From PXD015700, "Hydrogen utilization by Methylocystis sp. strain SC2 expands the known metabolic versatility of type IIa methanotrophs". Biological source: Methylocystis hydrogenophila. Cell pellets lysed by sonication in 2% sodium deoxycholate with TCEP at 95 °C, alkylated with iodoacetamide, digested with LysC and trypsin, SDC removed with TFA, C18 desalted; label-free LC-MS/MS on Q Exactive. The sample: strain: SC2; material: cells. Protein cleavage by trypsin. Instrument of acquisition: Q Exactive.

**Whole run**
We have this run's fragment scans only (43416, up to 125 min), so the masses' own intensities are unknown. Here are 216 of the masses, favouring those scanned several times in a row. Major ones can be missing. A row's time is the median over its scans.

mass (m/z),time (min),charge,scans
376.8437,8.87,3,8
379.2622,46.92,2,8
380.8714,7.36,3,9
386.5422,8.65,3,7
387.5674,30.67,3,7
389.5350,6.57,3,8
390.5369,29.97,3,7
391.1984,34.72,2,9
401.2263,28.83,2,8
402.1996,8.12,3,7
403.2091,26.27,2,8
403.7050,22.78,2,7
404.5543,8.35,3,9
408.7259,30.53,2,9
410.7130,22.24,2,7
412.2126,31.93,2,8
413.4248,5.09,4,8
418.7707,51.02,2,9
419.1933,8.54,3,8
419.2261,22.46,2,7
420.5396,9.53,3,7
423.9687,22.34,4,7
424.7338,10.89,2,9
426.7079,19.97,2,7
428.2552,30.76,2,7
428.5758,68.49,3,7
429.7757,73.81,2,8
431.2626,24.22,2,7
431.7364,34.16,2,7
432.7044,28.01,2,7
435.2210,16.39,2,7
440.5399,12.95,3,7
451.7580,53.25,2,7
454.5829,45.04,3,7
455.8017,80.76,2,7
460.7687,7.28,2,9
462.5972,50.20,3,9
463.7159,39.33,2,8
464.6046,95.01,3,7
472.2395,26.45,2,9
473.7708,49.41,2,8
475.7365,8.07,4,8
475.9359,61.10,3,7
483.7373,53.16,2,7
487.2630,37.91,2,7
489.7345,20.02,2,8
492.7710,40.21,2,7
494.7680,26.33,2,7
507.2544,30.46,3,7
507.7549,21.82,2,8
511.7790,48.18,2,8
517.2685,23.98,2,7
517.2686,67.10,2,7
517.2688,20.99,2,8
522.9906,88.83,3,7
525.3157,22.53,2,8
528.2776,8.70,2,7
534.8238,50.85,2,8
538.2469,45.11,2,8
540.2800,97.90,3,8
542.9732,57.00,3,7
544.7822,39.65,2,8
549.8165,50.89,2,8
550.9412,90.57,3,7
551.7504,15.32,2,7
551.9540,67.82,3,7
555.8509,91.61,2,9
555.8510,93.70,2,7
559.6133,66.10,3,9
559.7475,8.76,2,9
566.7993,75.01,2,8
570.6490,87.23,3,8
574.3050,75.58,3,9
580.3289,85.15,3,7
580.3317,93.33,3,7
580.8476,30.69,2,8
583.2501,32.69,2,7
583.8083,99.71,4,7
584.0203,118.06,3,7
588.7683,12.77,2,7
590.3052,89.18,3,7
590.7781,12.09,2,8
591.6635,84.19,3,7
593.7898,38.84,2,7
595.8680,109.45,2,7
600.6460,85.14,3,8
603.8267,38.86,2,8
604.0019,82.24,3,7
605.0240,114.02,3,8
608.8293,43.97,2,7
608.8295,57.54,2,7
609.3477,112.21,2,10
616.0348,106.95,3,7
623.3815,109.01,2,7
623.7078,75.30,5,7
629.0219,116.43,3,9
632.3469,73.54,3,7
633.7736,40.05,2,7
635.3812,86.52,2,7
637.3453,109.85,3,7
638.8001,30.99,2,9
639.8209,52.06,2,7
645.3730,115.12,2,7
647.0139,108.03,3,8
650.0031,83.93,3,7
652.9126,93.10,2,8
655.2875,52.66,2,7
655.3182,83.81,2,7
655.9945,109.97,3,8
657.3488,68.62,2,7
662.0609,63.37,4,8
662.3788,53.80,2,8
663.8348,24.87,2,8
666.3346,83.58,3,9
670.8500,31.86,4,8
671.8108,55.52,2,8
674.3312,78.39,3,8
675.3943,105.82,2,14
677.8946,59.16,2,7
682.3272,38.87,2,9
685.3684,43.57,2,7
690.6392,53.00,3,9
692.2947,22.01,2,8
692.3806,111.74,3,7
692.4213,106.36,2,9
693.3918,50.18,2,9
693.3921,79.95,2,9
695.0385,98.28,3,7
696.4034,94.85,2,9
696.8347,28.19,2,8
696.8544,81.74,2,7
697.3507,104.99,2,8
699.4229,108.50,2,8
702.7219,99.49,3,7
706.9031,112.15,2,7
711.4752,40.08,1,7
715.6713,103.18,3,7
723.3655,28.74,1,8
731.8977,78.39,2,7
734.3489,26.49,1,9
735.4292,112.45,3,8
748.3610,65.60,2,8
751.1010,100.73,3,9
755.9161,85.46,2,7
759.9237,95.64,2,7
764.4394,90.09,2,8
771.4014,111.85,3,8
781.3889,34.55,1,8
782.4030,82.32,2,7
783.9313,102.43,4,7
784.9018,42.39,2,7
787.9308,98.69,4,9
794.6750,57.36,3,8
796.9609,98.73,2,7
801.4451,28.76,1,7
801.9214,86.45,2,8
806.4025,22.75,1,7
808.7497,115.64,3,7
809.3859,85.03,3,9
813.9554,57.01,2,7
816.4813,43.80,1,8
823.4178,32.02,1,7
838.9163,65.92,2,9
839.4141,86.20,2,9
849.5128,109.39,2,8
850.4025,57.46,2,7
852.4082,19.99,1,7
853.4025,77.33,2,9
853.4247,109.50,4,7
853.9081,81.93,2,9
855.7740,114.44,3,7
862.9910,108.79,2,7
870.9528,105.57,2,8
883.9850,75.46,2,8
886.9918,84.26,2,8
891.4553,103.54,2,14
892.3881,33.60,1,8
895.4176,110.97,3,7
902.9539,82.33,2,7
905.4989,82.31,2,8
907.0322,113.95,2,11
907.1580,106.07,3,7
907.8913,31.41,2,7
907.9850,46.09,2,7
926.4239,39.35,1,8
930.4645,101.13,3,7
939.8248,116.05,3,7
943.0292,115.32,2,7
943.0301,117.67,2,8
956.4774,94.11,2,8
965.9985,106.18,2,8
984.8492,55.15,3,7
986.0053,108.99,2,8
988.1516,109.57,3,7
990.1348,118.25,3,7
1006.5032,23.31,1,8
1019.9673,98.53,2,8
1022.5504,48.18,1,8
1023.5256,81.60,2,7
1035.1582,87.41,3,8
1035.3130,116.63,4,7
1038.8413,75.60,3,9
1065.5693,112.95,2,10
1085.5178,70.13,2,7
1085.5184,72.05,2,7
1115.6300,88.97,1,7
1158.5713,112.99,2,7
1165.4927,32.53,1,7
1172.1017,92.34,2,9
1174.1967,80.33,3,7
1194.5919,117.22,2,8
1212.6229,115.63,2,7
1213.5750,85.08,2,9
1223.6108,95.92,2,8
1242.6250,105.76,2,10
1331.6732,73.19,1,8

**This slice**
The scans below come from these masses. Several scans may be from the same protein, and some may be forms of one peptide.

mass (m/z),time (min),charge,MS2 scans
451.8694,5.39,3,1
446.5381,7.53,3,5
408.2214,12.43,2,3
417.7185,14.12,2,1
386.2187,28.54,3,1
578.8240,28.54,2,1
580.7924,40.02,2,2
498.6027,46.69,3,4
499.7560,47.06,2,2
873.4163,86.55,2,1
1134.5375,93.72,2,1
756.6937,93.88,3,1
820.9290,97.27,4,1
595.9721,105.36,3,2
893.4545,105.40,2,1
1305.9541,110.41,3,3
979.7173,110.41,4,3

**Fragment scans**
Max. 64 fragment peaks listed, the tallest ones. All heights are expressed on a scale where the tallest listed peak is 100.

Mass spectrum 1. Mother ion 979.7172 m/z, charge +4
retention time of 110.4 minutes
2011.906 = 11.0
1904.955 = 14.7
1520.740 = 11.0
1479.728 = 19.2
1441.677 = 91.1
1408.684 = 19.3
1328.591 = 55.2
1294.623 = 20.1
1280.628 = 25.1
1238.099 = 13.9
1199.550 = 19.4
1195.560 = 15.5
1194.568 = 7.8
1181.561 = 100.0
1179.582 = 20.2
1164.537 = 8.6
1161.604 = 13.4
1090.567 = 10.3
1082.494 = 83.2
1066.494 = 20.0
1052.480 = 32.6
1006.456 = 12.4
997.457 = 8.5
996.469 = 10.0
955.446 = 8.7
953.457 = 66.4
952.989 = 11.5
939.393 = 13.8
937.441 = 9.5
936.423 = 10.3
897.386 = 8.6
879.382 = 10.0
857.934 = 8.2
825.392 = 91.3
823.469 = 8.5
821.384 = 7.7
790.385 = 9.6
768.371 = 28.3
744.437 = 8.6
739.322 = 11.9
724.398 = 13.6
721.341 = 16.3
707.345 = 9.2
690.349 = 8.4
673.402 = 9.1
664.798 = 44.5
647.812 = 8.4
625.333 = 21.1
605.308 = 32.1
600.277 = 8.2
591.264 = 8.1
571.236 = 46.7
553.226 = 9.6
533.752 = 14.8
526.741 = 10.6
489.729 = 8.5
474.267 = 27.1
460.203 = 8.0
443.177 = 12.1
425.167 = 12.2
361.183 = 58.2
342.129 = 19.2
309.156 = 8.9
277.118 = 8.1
Peptide: FDPNQHEALFEIPDETQPAGTVAQVVEQGYMIGER
Match probability: 0.99
Ions assigned:
361.183 → y3
474.267 → y4
605.308 → y5
768.371 → y6
825.392 → y7
953.457 → y8
1082.494 → y9
1181.561 → y10
1280.628 → y11
1408.684 → y12
1479.728 → y13
1904.955 → y18
952.989 → y18++
1238.099 → y23++
739.322 → b6
939.393 → b8
1052.480 → b9
526.741 → b9++
1199.550 → b10
600.277 → b10++
1328.591 → b11
664.798 → b11++
1441.677 → b12
721.341 → b12++
2011.906 → b17
1006.456 → b17++
936.423 → y8-NH3
1164.537 → y10-NH3
997.457 → b17-H2O++
277.118 → FE internal
342.129 → PDE internal
443.177 → PDET internal
571.236 → PDETQ internal

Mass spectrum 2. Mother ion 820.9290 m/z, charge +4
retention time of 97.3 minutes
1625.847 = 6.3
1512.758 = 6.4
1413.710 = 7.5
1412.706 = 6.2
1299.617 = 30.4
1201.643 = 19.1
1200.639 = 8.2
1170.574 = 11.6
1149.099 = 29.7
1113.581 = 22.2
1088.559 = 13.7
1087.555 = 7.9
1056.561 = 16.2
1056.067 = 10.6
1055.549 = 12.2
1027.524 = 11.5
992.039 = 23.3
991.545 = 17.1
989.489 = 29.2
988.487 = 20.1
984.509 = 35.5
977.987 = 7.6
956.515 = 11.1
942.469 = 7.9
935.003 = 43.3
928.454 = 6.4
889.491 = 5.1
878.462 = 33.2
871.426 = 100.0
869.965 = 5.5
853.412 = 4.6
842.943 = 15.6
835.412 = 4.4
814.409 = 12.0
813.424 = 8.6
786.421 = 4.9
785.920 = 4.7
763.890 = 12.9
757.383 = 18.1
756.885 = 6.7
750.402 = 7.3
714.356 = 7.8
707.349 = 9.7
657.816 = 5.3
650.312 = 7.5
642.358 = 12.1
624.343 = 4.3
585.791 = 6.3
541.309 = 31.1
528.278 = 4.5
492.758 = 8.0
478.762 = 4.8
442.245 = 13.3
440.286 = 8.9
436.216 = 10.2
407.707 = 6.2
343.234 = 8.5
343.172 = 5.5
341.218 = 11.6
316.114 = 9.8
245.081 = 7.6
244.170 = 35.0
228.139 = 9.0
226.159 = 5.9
Peptide: RADVVTDGGIADEILANAPLREDHYFVVPK
Match probability: 0.99
Ions assigned:
343.234 → y3
889.491 → y7
750.402 → y12++
785.920 → y13++
842.943 → y14++
878.462 → y15++
935.003 → y16++
991.545 → y17++
1056.067 → y18++
1113.581 → y19++
1149.099 → y20++
343.172 → b3
442.245 → b4
541.309 → b5
642.358 → b6
757.383 → b7
814.409 → b8
407.707 → b8++
871.426 → b9
436.216 → b9++
984.509 → b10
492.758 → b10++
1055.549 → b11
528.278 → b11++
1170.574 → b12
585.791 → b12++
1299.617 → b13
650.312 → b13++
1412.706 → b14
624.343 → b6-H2O
853.412 → b9-H2O
956.515 → a10
316.114 → ADE internal
786.421 → y13++ 13C
992.039 → y17++ 13C
1056.561 → y18++ 13C
1413.710 → b14 13C

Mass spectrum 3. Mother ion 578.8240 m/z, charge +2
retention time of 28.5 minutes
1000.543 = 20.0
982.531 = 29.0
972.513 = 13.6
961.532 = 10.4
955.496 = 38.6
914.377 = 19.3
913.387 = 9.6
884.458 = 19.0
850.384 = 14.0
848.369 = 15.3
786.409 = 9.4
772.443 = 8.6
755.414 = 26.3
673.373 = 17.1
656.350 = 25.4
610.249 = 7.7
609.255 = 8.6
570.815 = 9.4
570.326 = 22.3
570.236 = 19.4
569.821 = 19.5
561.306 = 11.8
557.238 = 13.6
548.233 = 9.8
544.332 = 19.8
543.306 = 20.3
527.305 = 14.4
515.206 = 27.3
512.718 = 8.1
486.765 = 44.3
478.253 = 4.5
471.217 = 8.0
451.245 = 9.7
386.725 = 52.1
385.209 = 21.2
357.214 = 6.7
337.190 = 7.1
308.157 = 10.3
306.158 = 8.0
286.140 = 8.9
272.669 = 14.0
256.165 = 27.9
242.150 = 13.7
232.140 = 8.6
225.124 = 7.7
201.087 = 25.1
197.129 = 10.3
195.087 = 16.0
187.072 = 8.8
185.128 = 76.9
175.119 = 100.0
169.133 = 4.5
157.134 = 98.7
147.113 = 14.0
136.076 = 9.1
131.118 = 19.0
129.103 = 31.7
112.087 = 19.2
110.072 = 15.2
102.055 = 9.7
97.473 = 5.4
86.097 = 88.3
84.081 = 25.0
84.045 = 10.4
Peptide: ALAEVENVRR
Match probability: 0.99
Ions assigned:
175.119 → y1
544.332 → y4
673.373 → y5
337.190 → y5++
772.443 → y6
386.725 → y6++
451.245 → y7++
972.513 → y8
486.765 → y8++
543.306 → y9++
185.128 → b2
256.165 → b3
385.209 → b4
982.531 → b9
527.305 → y4-NH3
656.350 → y5-NH3
755.414 → y6-NH3
884.458 → y7-NH3
955.496 → y8-NH3
478.253 → y8-NH3++
157.134 → a2
357.214 → a4
569.821 → prec-H2O++
201.087 → AE internal
84.045 → immonium E-H2O
86.097 → immonium L/I
102.055 → immonium E
112.087 → immonium R-NH3
570.326 → prec-H2O++ 13C

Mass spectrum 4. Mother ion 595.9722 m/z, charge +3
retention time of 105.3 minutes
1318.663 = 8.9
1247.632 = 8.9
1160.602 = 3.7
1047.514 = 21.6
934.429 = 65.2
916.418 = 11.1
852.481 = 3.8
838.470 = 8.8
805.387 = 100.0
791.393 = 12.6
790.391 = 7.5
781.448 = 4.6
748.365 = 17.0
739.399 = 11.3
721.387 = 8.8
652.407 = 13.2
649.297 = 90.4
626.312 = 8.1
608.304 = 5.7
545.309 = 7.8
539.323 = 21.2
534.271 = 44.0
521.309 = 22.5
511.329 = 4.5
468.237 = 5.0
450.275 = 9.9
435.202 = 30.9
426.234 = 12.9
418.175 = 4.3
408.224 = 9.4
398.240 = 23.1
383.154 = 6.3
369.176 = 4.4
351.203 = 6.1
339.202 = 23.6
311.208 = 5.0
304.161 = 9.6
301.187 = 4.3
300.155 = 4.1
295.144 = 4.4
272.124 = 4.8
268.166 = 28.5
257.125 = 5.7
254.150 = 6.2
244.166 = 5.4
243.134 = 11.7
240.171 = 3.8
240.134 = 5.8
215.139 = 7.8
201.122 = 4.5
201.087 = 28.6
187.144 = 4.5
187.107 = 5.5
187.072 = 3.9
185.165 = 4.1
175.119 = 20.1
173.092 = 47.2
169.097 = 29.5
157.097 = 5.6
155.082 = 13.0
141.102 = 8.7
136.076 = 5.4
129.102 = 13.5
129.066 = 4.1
Peptide: AEPAVASLLEGVDVMER
Match probability: 0.99
Ions assigned:
175.119 → y1
304.161 → y2
435.202 → y3
534.271 → y4
649.297 → y5
748.365 → y6
805.387 → y7
934.429 → y8
1047.514 → y9
1160.602 → y10
1247.632 → y11
1318.663 → y12
201.087 → b2
369.176 → b4
626.312 → b7
739.399 → b8
852.481 → b9
418.175 → y3-NH3
916.418 → y8-H2O
608.304 → b7-H2O
721.387 → b8-H2O
173.092 → a2
129.102 → GV-CO internal
141.102 → PA-CO internal
157.097 → GV internal
169.097 → PA internal
187.072 → EG internal
201.122 → SL internal
215.139 → LE-CO internal
243.134 → LE internal
268.166 → PAV internal
272.124 → GVD internal
300.155 → LEG internal
339.202 → PAVA internal
426.234 → PAVAS internal
Probably co-isolated: AGQFFVGATLNMFPGPK (3+), giving b2 129.066, y2 244.166, b3 257.125, y3 301.187, y4 398.240, y5 545.309, y7 790.391

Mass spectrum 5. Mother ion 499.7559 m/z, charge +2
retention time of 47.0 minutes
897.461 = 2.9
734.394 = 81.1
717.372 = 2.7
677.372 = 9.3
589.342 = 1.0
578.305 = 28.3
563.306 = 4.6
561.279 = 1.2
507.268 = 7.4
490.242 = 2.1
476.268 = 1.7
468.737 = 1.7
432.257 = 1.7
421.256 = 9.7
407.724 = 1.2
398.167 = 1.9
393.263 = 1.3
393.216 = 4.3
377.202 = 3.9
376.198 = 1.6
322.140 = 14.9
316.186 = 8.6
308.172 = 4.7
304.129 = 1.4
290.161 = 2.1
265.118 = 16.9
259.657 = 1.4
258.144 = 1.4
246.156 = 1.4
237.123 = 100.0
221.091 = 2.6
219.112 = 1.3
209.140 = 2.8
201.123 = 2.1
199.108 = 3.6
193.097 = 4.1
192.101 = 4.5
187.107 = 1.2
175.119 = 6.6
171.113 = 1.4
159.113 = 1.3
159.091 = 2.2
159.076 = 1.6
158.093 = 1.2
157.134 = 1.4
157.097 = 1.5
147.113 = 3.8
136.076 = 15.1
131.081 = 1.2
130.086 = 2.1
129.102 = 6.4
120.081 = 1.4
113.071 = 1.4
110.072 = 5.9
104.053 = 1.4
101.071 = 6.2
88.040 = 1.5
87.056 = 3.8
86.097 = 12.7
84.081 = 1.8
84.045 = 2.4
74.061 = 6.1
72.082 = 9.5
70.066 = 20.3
Peptide: TYGVANFAR
Match probability: 0.99
Ions assigned:
175.119 → y1
246.156 → y2
507.268 → y4
578.305 → y5
677.372 → y6
734.394 → y7
897.461 → y8
265.118 → b2
322.140 → b3
158.093 → y1-NH3
376.198 → y3-NH3
490.242 → y4-NH3
561.279 → y5-NH3
717.372 → y7-NH3
304.129 → b3-H2O
74.061 → a1
237.123 → a2
129.102 → GV-CO internal
157.097 → GV internal
171.113 → VA internal
193.097 → YG-CO internal
219.112 → FA internal
221.091 → YG internal
72.082 → immonium V
87.056 → immonium N
120.081 → immonium F
136.076 → immonium Y

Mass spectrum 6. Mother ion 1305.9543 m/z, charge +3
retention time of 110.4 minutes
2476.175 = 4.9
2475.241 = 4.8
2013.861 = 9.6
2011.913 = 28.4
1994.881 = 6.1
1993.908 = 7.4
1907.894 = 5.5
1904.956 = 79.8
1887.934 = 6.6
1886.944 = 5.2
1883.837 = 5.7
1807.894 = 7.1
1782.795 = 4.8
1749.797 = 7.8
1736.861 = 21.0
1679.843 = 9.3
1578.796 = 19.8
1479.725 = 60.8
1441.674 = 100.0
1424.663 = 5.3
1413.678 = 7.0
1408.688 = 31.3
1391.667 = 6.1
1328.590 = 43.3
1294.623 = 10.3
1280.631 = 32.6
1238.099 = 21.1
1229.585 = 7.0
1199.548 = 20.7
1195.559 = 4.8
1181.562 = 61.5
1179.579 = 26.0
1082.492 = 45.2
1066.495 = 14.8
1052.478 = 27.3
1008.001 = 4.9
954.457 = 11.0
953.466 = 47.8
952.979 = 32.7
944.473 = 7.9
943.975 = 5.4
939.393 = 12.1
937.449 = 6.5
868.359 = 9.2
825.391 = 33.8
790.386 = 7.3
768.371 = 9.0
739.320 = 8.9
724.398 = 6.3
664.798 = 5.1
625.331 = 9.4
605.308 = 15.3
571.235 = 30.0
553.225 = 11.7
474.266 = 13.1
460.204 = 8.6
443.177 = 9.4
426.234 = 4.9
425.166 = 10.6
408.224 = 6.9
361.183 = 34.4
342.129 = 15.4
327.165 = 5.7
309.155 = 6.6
Same neutral mass as scan 1, at another charge and at about the same time. The peaks in common include that scan's y9, y10, y11, y12, y13, y18, y18++ and y23++.
Peptide: FDPNQHEALFEIPDETQPAGTVAQVVEQGYMIGER
Match probability: 0.99
Ions assigned:
361.183 → y3
474.266 → y4
605.308 → y5
768.371 → y6
825.391 → y7
1082.492 → y9
1181.562 → y10
1280.631 → y11
1408.688 → y12
1479.725 → y13
1578.796 → y14
1679.843 → y15
1736.861 → y16
1807.894 → y17
1904.956 → y18
952.979 → y18++
1238.099 → y23++
739.320 → b6
868.359 → b7
939.393 → b8
1052.478 → b9
1199.548 → b10
1328.590 → b11
664.798 → b11++
1441.674 → b12
1782.795 → b15
1883.837 → b16
2011.913 → b17
1391.667 → y12-NH3
1886.944 → y18-H2O
1887.934 → y18-NH3
943.975 → y18-H2O++
944.473 → y18-NH3++
1008.001 → y19-H2O++
1229.585 → y23-NH3++
1993.908 → b17-H2O
1994.881 → b17-NH3
1413.678 → a12
309.155 → TQP-H2O internal
327.165 → TQP internal
342.129 → PDE internal
426.234 → PAGTV internal
443.177 → PDET internal
571.235 → PDETQ internal

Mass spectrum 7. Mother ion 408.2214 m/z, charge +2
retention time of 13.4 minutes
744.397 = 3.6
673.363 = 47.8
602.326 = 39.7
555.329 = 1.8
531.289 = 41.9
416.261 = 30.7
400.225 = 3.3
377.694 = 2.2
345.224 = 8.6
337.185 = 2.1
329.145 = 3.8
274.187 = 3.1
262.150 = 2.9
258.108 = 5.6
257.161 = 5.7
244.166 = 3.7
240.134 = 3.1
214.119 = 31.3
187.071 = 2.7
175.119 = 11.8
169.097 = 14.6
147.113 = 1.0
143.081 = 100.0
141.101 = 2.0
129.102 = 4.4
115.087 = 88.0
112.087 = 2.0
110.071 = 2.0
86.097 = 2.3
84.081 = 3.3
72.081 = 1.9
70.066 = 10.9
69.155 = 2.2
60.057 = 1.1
Peptide: AAAAPASTR
Match probability: 0.85
Ions assigned:
175.119 → y1
531.289 → y5
602.326 → y6
673.363 → y7
337.185 → y7++
744.397 → y8
143.081 → b2
214.119 → b3
115.087 → a2
141.101 → AP-CO internal
169.097 → AP internal
240.134 → AAP internal
70.066 → immonium P
112.087 → immonium R-NH3

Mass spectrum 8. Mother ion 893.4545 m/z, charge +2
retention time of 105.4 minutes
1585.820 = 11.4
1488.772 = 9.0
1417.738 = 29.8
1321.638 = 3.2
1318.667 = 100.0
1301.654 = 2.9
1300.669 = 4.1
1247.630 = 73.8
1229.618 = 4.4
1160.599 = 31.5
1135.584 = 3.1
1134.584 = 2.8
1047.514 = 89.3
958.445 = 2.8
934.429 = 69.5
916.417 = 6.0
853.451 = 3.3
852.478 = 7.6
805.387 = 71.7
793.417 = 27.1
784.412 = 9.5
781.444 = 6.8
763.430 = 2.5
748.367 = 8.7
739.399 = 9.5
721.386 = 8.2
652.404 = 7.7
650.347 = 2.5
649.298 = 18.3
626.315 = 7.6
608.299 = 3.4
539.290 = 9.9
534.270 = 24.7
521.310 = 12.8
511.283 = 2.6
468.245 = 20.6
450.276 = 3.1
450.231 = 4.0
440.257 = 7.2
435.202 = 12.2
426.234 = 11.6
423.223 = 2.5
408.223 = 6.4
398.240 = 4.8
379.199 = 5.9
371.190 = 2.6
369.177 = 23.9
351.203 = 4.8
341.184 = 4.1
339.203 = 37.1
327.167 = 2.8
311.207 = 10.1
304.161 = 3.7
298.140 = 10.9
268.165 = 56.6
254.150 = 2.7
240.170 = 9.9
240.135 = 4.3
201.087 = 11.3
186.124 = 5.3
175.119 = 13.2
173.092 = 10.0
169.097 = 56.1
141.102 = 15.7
Same neutral mass as scan 4, in a different charge state and at about the same time. Recurring here: that scan's y5, y6, y7, y8, y9, y10, y11 and y12.
Peptide: AEPAVASLLEGVDVMER
Match probability: 0.99
Ions assigned:
175.119 → y1
304.161 → y2
435.202 → y3
534.270 → y4
649.298 → y5
748.367 → y6
805.387 → y7
934.429 → y8
1047.514 → y9
1160.599 → y10
1247.630 → y11
1318.667 → y12
1417.738 → y13
1488.772 → y14
1585.820 → y15
793.417 → y15++
201.087 → b2
298.140 → b3
369.177 → b4
468.245 → b5
626.315 → b7
739.399 → b8
852.478 → b9
916.417 → y8-H2O
1229.618 → y11-H2O
784.412 → y15-H2O++
450.231 → b5-H2O
608.299 → b7-H2O
721.386 → b8-H2O
173.092 → a2
341.184 → a4
141.102 → PA-CO internal
169.097 → PA internal
268.165 → PAV internal
339.203 → PAVA internal
371.190 → GVDV internal
426.234 → PAVAS internal

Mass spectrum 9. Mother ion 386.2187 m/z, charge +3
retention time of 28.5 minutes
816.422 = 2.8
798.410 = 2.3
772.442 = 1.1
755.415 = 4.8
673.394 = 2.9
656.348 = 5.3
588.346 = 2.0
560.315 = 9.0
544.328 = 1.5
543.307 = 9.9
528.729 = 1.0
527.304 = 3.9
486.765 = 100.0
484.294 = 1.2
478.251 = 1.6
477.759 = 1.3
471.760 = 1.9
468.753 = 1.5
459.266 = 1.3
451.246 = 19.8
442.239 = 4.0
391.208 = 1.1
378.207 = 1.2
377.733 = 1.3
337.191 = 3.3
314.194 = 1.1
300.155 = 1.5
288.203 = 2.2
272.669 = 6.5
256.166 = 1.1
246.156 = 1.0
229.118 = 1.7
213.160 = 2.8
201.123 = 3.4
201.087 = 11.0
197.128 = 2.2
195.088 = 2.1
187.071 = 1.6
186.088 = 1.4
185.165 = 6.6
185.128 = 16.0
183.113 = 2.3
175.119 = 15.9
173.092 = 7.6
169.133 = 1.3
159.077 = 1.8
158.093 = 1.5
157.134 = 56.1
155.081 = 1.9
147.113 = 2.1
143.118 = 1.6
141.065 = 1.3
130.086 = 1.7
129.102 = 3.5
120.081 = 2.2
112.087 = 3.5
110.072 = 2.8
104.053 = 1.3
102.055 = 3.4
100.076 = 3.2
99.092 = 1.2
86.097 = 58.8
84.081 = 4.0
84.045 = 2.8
Same neutral mass as scan 3, at another charge and at about the same time. The peaks in common include that scan's b3, y1, y4, y5++, y6, y7++, y8++ and y9++.
Peptide: ALAEVENVRR
Match probability: 0.99
Ions assigned:
175.119 → y1
544.328 → y4
272.669 → y4++
337.191 → y5++
772.442 → y6
451.246 → y7++
486.765 → y8++
543.307 → y9++
185.128 → b2
256.166 → b3
158.093 → y1-NH3
314.194 → y2-NH3
527.304 → y4-NH3
656.348 → y5-NH3
755.415 → y6-NH3
378.207 → y6-NH3++
442.239 → y7-H2O++
477.759 → y8-H2O++
478.251 → y8-NH3++
157.134 → a2
173.092 → AE-CO internal
201.087 → AE internal
201.123 → EV-CO internal
229.118 → EV internal
300.155 → AEV internal
84.045 → immonium E-H2O
86.097 → immonium L/I
102.055 → immonium E
112.087 → immonium R-NH3

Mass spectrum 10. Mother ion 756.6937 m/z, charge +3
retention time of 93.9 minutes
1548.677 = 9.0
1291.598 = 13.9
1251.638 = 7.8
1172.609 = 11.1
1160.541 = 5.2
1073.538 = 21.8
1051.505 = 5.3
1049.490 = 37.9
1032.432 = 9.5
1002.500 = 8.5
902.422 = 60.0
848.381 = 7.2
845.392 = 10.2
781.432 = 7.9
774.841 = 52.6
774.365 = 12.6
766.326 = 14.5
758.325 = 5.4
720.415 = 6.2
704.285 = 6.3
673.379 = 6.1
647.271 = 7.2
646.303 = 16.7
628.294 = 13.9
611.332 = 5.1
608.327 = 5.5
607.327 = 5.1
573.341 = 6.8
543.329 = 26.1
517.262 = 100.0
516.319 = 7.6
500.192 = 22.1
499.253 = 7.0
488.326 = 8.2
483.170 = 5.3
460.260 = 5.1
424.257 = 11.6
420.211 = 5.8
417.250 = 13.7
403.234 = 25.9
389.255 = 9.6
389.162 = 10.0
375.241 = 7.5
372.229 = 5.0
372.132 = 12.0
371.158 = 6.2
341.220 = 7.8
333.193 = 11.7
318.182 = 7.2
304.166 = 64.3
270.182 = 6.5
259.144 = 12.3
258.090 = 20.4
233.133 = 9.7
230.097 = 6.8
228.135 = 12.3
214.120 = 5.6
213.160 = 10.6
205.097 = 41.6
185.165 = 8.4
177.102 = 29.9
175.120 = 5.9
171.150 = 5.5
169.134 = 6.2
Peptide: GFVVLGFPC(+57.02)NQFGAQEPGSEK
Match probability: 0.99
Ions assigned:
420.211 → y4
517.262 → y5
646.303 → y6
774.365 → y7
845.392 → y8
902.422 → y9
1049.490 → y10
1291.598 → y12
1548.677 → y14
774.841 → y14++
848.381 → y15++
205.097 → b2
304.166 → b3
403.234 → b4
516.319 → b5
573.341 → b6
720.415 → b7
499.253 → y5-H2O
628.294 → y6-H2O
766.326 → y14-NH3++
177.102 → a2
375.241 → a4
488.326 → a5
185.165 → VL-CO internal
213.160 → VL internal
230.097 → PC(+57.02)-CO internal
258.090 → PC(+57.02) internal
270.182 → VLG internal
318.182 → LGF internal
371.158 → EPGS internal
372.132 → PC(+57.02)N internal
417.250 → VLGF internal
500.192 → PC(+57.02)NQ internal
704.285 → PC(+57.02)NQFG internal

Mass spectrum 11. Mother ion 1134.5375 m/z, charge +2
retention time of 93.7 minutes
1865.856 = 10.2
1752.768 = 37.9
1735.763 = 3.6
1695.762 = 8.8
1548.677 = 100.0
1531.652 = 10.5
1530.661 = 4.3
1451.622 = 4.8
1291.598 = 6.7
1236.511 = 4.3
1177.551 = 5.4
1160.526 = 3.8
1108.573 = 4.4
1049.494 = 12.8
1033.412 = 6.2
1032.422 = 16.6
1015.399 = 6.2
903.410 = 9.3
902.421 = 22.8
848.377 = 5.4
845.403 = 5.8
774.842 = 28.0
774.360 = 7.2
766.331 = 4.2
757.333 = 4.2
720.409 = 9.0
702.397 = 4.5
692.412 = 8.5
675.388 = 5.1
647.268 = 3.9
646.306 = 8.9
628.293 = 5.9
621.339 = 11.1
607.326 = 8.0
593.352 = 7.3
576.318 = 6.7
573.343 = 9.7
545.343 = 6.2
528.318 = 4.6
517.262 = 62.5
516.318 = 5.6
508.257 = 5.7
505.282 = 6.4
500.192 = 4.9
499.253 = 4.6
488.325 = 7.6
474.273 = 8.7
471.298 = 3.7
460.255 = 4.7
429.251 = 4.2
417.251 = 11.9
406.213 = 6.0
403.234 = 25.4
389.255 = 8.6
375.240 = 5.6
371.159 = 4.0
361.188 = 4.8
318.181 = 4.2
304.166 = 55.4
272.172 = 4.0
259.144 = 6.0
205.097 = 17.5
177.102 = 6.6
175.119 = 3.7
Same neutral mass as scan 10, at another charge and at about the same time. Shared peaks include scan 10's y7, y8, y9, y10, y12, y14, y14++ and y15++.
Peptide: GFVVLGFPC(+57.02)NQFGAQEPGSEK
Match probability: 0.99
Ions assigned:
517.262 → y5
646.306 → y6
774.360 → y7
845.403 → y8
902.421 → y9
1049.494 → y10
1177.551 → y11
1291.598 → y12
1451.622 → y13
1548.677 → y14
774.842 → y14++
848.377 → y15++
1752.768 → y16
1865.856 → y17
205.097 → b2
304.166 → b3
403.234 → b4
516.318 → b5
573.343 → b6
720.409 → b7
499.253 → y5-H2O
628.293 → y6-H2O
757.333 → y7-NH3
1160.526 → y11-NH3
1530.661 → y14-H2O
1531.652 → y14-NH3
766.331 → y14-NH3++
702.397 → b7-H2O
177.102 → a2
375.240 → a4
488.325 → a5
545.343 → a6
692.412 → a7
318.181 → LGF internal
371.159 → EPGS internal
417.251 → VLGF internal
500.192 → PC(+57.02)NQ internal

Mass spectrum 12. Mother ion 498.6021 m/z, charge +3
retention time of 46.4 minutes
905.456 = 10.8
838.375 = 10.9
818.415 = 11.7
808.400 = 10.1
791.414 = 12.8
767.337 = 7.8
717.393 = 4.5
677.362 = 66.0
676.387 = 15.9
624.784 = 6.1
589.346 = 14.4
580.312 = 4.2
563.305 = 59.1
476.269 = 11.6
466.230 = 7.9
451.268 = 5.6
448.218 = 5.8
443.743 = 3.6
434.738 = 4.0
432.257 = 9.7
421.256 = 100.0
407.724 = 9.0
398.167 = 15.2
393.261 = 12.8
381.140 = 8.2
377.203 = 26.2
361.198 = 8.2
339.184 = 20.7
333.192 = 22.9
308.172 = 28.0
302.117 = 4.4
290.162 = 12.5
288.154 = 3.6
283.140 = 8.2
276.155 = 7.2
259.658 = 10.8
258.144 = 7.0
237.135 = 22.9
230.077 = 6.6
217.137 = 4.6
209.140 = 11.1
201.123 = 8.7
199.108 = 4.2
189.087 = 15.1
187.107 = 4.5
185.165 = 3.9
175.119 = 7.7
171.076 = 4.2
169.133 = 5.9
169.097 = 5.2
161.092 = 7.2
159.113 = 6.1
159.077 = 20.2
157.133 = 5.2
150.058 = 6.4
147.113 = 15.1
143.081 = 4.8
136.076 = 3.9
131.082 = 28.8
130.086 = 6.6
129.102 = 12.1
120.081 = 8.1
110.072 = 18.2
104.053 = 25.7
Peptide: none found

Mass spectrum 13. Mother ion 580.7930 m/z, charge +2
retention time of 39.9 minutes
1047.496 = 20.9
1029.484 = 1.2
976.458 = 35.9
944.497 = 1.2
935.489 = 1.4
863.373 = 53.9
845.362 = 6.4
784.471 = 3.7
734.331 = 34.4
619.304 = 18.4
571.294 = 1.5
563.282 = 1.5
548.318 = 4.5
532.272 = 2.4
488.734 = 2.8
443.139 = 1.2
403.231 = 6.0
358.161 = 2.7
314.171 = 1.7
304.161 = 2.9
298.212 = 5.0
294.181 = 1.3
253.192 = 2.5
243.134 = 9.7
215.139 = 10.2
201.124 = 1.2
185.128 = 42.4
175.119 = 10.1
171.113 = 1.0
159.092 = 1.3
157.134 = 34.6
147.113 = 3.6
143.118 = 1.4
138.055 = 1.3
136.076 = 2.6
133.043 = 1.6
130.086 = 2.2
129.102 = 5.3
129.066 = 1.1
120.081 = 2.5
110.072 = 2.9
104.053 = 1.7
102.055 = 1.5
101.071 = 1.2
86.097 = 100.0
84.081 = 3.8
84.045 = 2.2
Peptide: IAIEDSEVER
Match probability: 0.99
Ions assigned:
175.119 → y1
304.161 → y2
403.231 → y3
532.272 → y4
619.304 → y5
734.331 → y6
863.373 → y7
976.458 → y8
488.734 → y8++
1047.496 → y9
185.128 → b2
298.212 → b3
845.362 → y7-H2O
1029.484 → y9-H2O
157.134 → a2
215.139 → IE-CO internal
243.134 → IE internal
314.171 → AIE internal
358.161 → IED internal
84.045 → immonium E-H2O
86.097 → immonium L/I
102.055 → immonium E

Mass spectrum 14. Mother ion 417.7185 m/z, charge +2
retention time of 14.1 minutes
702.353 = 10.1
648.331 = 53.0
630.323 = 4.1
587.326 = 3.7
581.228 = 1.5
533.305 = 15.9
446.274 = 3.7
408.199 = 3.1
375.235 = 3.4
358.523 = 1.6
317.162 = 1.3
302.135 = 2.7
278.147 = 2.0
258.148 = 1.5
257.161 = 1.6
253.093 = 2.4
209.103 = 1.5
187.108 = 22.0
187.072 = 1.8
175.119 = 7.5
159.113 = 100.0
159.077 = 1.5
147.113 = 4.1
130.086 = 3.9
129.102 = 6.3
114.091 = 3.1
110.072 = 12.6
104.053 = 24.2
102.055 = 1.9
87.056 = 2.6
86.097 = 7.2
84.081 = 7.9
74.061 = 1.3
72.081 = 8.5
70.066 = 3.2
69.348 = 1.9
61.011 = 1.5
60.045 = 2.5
Peptide: SVDSATVR
Match probability: 0.99
Ions assigned:
175.119 → y1
375.235 → y3
446.274 → y4
533.305 → y5
648.331 → y6
187.108 → b2
302.135 → b3
257.161 → y2-NH3
258.148 → y5-H2O++
630.323 → y6-H2O
60.045 → a1
159.113 → a2
159.077 → SA internal
72.081 → immonium V
74.061 → immonium T

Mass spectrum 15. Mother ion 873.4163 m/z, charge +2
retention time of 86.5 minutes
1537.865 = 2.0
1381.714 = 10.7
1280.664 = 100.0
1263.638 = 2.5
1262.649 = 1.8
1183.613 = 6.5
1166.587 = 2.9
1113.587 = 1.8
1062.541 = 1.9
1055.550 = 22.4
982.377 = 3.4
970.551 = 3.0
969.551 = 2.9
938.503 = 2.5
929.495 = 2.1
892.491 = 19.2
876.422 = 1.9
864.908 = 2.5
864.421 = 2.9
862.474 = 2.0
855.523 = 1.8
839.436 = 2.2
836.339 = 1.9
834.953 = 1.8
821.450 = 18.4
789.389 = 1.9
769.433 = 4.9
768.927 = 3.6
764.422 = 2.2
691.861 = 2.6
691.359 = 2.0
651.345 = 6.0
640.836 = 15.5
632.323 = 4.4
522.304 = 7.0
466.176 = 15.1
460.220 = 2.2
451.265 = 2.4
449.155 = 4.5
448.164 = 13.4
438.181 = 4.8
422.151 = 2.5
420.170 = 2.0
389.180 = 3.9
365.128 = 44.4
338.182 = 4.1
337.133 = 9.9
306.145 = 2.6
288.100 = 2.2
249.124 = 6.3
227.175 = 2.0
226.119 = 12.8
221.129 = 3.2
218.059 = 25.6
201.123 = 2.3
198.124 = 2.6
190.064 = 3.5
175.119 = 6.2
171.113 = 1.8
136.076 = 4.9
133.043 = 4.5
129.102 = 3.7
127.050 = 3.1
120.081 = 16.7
Peptide: C(+57.02)GFTPQYAGLEALYR
Match probability: 0.99
Ions assigned:
175.119 → y1
338.182 → y2
451.265 → y3
522.304 → y4
651.345 → y5
821.450 → y7
892.491 → y8
1055.550 → y9
1183.613 → y10
1280.664 → y11
640.836 → y11++
1381.714 → y12
691.359 → y12++
218.059 → b2
365.128 → b3
466.176 → b4
1166.587 → y10-NH3
1262.649 → y11-H2O
1263.638 → y11-NH3
632.323 → y11-NH3++
448.164 → b4-H2O
836.339 → b7-H2O
133.043 → a1
190.064 → a2
337.133 → a3
438.181 → a4
864.421 → prec-H2O++
864.908 → prec-NH3++
171.113 → GL internal
198.124 → PQ-CO internal
221.129 → FT-CO internal
226.119 → PQ internal
249.124 → FT internal
306.145 → GFT internal
389.180 → PQY internal
460.220 → PQYA internal
120.081 → immonium F
136.076 → immonium Y
691.861 → y12++ 13C

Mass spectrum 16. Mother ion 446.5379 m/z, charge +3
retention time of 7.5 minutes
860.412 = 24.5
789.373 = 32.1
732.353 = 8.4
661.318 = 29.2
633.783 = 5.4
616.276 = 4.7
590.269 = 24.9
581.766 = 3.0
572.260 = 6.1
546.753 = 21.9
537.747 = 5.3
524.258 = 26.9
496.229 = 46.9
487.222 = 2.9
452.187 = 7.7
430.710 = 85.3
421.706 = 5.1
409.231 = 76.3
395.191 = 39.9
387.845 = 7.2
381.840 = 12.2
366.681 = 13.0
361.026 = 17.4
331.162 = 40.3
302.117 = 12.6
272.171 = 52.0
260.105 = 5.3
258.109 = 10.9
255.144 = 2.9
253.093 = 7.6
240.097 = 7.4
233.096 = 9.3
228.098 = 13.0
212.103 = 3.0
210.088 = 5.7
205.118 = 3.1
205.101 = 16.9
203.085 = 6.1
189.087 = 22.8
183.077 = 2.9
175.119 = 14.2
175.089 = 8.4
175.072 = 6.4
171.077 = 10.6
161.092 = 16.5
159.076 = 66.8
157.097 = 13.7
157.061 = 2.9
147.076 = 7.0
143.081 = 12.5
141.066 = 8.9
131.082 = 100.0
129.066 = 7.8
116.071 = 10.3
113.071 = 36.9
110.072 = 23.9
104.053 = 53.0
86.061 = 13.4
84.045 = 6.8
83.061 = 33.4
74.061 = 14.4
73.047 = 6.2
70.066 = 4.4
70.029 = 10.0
Peptide: ASSTMAGAHDHPR
Match probability: 0.99
Ions assigned:
175.119 → y1
272.171 → y2
409.231 → y3
205.118 → y3++
524.258 → y4
661.318 → y5
331.162 → y5++
732.353 → y6
366.681 → y6++
789.373 → y7
395.191 → y7++
860.412 → y8
430.710 → y8++
496.229 → y9++
546.753 → y10++
590.269 → y11++
633.783 → y12++
159.076 → b2
255.144 → y2-NH3
421.706 → y8-H2O++
487.222 → y9-H2O++
537.747 → y10-H2O++
141.066 → b2-H2O
228.098 → b3-H2O
131.082 → a2
129.066 → AG internal
147.076 → SS-CO internal
157.061 → SS-H2O internal
161.092 → ST-CO internal
171.077 → ST-H2O internal
175.072 → SS internal
175.089 → MA-CO internal
189.087 → ST internal
203.085 → MA internal
205.101 → TM-CO internal
233.096 → TM internal
253.093 → HD internal
260.105 → MAG internal
70.066 → immonium P
74.061 → immonium T
104.053 → immonium M
110.072 → immonium H

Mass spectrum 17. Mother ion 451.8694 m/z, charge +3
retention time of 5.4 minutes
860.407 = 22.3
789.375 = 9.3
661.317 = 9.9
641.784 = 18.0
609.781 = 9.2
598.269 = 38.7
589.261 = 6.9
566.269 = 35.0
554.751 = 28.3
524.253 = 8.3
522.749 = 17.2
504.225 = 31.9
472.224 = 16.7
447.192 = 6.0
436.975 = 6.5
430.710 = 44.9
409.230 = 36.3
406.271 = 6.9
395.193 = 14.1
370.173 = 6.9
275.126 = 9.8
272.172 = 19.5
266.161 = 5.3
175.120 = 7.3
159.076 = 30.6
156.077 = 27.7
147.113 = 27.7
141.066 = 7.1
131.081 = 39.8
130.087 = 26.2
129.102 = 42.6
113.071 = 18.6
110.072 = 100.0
Compared with scan 16, the neutral mass is about 15.99 Da heavier. Shared peaks include scan 16's y2, y3, y4, y5, y7, y7++, y8 and y8++. Moved by the same mass, divided by the ion's charge: scan 16's y9++ to 504.225, y10++ to 554.751, y11++ to 598.269, y12++ to 641.784.
Peptide: ASSTM(+15.99)AGAHDHPR
Match probability: 0.99
Ions assigned:
175.120 → y1
272.172 → y2
409.230 → y3
524.253 → y4
661.317 → y5
789.375 → y7
395.193 → y7++
860.407 → y8
430.710 → y8++
504.225 → y9++
554.751 → y10++
370.173 → y10+++
598.269 → y11++
641.784 → y12++
159.076 → b2
522.749 → y10-CH4SO++
566.269 → y11-CH4SO++
589.261 → y11-H2O++
609.781 → y12-CH4SO++
141.066 → b2-H2O
131.081 → a2
110.072 → immonium H

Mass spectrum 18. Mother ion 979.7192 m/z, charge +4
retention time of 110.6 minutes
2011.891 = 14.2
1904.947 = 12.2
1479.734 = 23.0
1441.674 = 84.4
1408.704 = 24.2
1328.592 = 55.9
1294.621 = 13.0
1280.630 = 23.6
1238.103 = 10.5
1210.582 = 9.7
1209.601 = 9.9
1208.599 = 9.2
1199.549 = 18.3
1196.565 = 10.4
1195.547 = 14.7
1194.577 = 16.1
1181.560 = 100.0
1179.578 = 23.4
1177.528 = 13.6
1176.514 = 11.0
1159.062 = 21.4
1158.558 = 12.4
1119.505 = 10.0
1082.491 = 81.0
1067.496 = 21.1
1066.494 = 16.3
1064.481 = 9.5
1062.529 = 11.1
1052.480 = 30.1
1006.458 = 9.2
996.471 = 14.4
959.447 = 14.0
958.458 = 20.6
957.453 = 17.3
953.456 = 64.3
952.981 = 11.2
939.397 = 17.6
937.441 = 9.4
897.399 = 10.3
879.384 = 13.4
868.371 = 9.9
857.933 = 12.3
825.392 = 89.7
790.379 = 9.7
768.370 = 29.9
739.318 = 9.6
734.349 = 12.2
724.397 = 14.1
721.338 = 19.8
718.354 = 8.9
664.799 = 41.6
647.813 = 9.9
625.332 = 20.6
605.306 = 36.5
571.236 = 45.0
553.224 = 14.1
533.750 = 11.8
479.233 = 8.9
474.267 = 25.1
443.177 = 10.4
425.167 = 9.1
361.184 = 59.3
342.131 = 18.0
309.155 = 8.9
The same neutral mass as scan 6, in a different charge state and at about the same time. Shared peaks include scan 6's y9, y10, y11, y12, y13, y18, y18++ and y23++.
Peptide: FDPNQHEALFEIPDETQPAGTVAQVVEQGYMIGER
Match probability: 0.99
Ions assigned:
361.184 → y3
474.267 → y4
605.306 → y5
768.370 → y6
825.392 → y7
953.456 → y8
1082.491 → y9
1181.560 → y10
1280.630 → y11
1408.704 → y12
1479.734 → y13
1904.947 → y18
952.981 → y18++
1238.103 → y23++
1294.621 → y24++
739.318 → b6
939.397 → b8
1052.480 → b9
1199.549 → b10
1328.592 → b11
664.799 → b11++
1441.674 → b12
721.338 → b12++
2011.891 → b17
1006.458 → b17++
1064.481 → y9-H2O
342.131 → PDE internal
443.177 → PDET internal
571.236 → PDETQ internal

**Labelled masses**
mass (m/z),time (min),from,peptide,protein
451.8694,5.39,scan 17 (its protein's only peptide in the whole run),ASSTM(+15.99)AGAHDHPR,ctaD (rests on one peptide)
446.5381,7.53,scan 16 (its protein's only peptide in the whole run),ASSTMAGAHDHPR,ctaD (rests on one peptide)
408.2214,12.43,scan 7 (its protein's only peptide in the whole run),AAAAPASTR,DUF2946 domain-containing protein (A0A9W6GVX7) (rests on one peptide)
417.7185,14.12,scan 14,SVDSATVR,gatC
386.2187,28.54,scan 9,ALAEVENVRR,grpE
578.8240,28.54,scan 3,ALAEVENVRR,grpE
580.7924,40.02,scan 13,IAIEDSEVER,gatC
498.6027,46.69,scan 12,not assigned,-
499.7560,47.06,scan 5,TYGVANFAR,grpE
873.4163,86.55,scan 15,C(+57.02)GFTPQYAGLEALYR,Glutathione peroxidase (A0ABX6EGT4)
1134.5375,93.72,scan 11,GFVVLGFPC(+57.02)NQFGAQEPGSEK,Glutathione peroxidase (A0ABX6EGT4)
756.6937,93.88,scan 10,GFVVLGFPC(+57.02)NQFGAQEPGSEK,Glutathione peroxidase (A0ABX6EGT4)
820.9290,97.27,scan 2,RADVVTDGGIADEILANAPLREDHYFVVPK,gatC
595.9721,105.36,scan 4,AEPAVASLLEGVDVMER,grpE
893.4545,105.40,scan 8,AEPAVASLLEGVDVMER,grpE
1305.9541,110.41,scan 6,FDPNQHEALFEIPDETQPAGTVAQVVEQGYMIGER,grpE
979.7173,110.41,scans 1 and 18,FDPNQHEALFEIPDETQPAGTVAQVVEQGYMIGER,grpE

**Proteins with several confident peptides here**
- Scans 1, 3, 4, 5, 6, 8, 9 and 18: 4 peptides of Protein GrpE (grpE, A0A3G8M1I1, Methylocystis rosea). These scans cover residues 60-69, 80-88, 110-126 and 147-181 of its 198 residues.
- Scans 2, 13 and 14: 3 peptides of Aspartyl/glutamyl-tRNA(Asn/Gln) amidotransferase subunit C (gatC, A0A3G8M5A7, Methylocystis rosea). These scans cover residues 2-9, 17-26 and 63-92 of its 95 residues.
- Scans 10, 11 and 15: 2 peptides of Glutathione peroxidase (F7D13_05995, A0ABX6EGT4, Methylocystis rosea). These scans cover residues 35-49 and 55-75 of its 158 residues.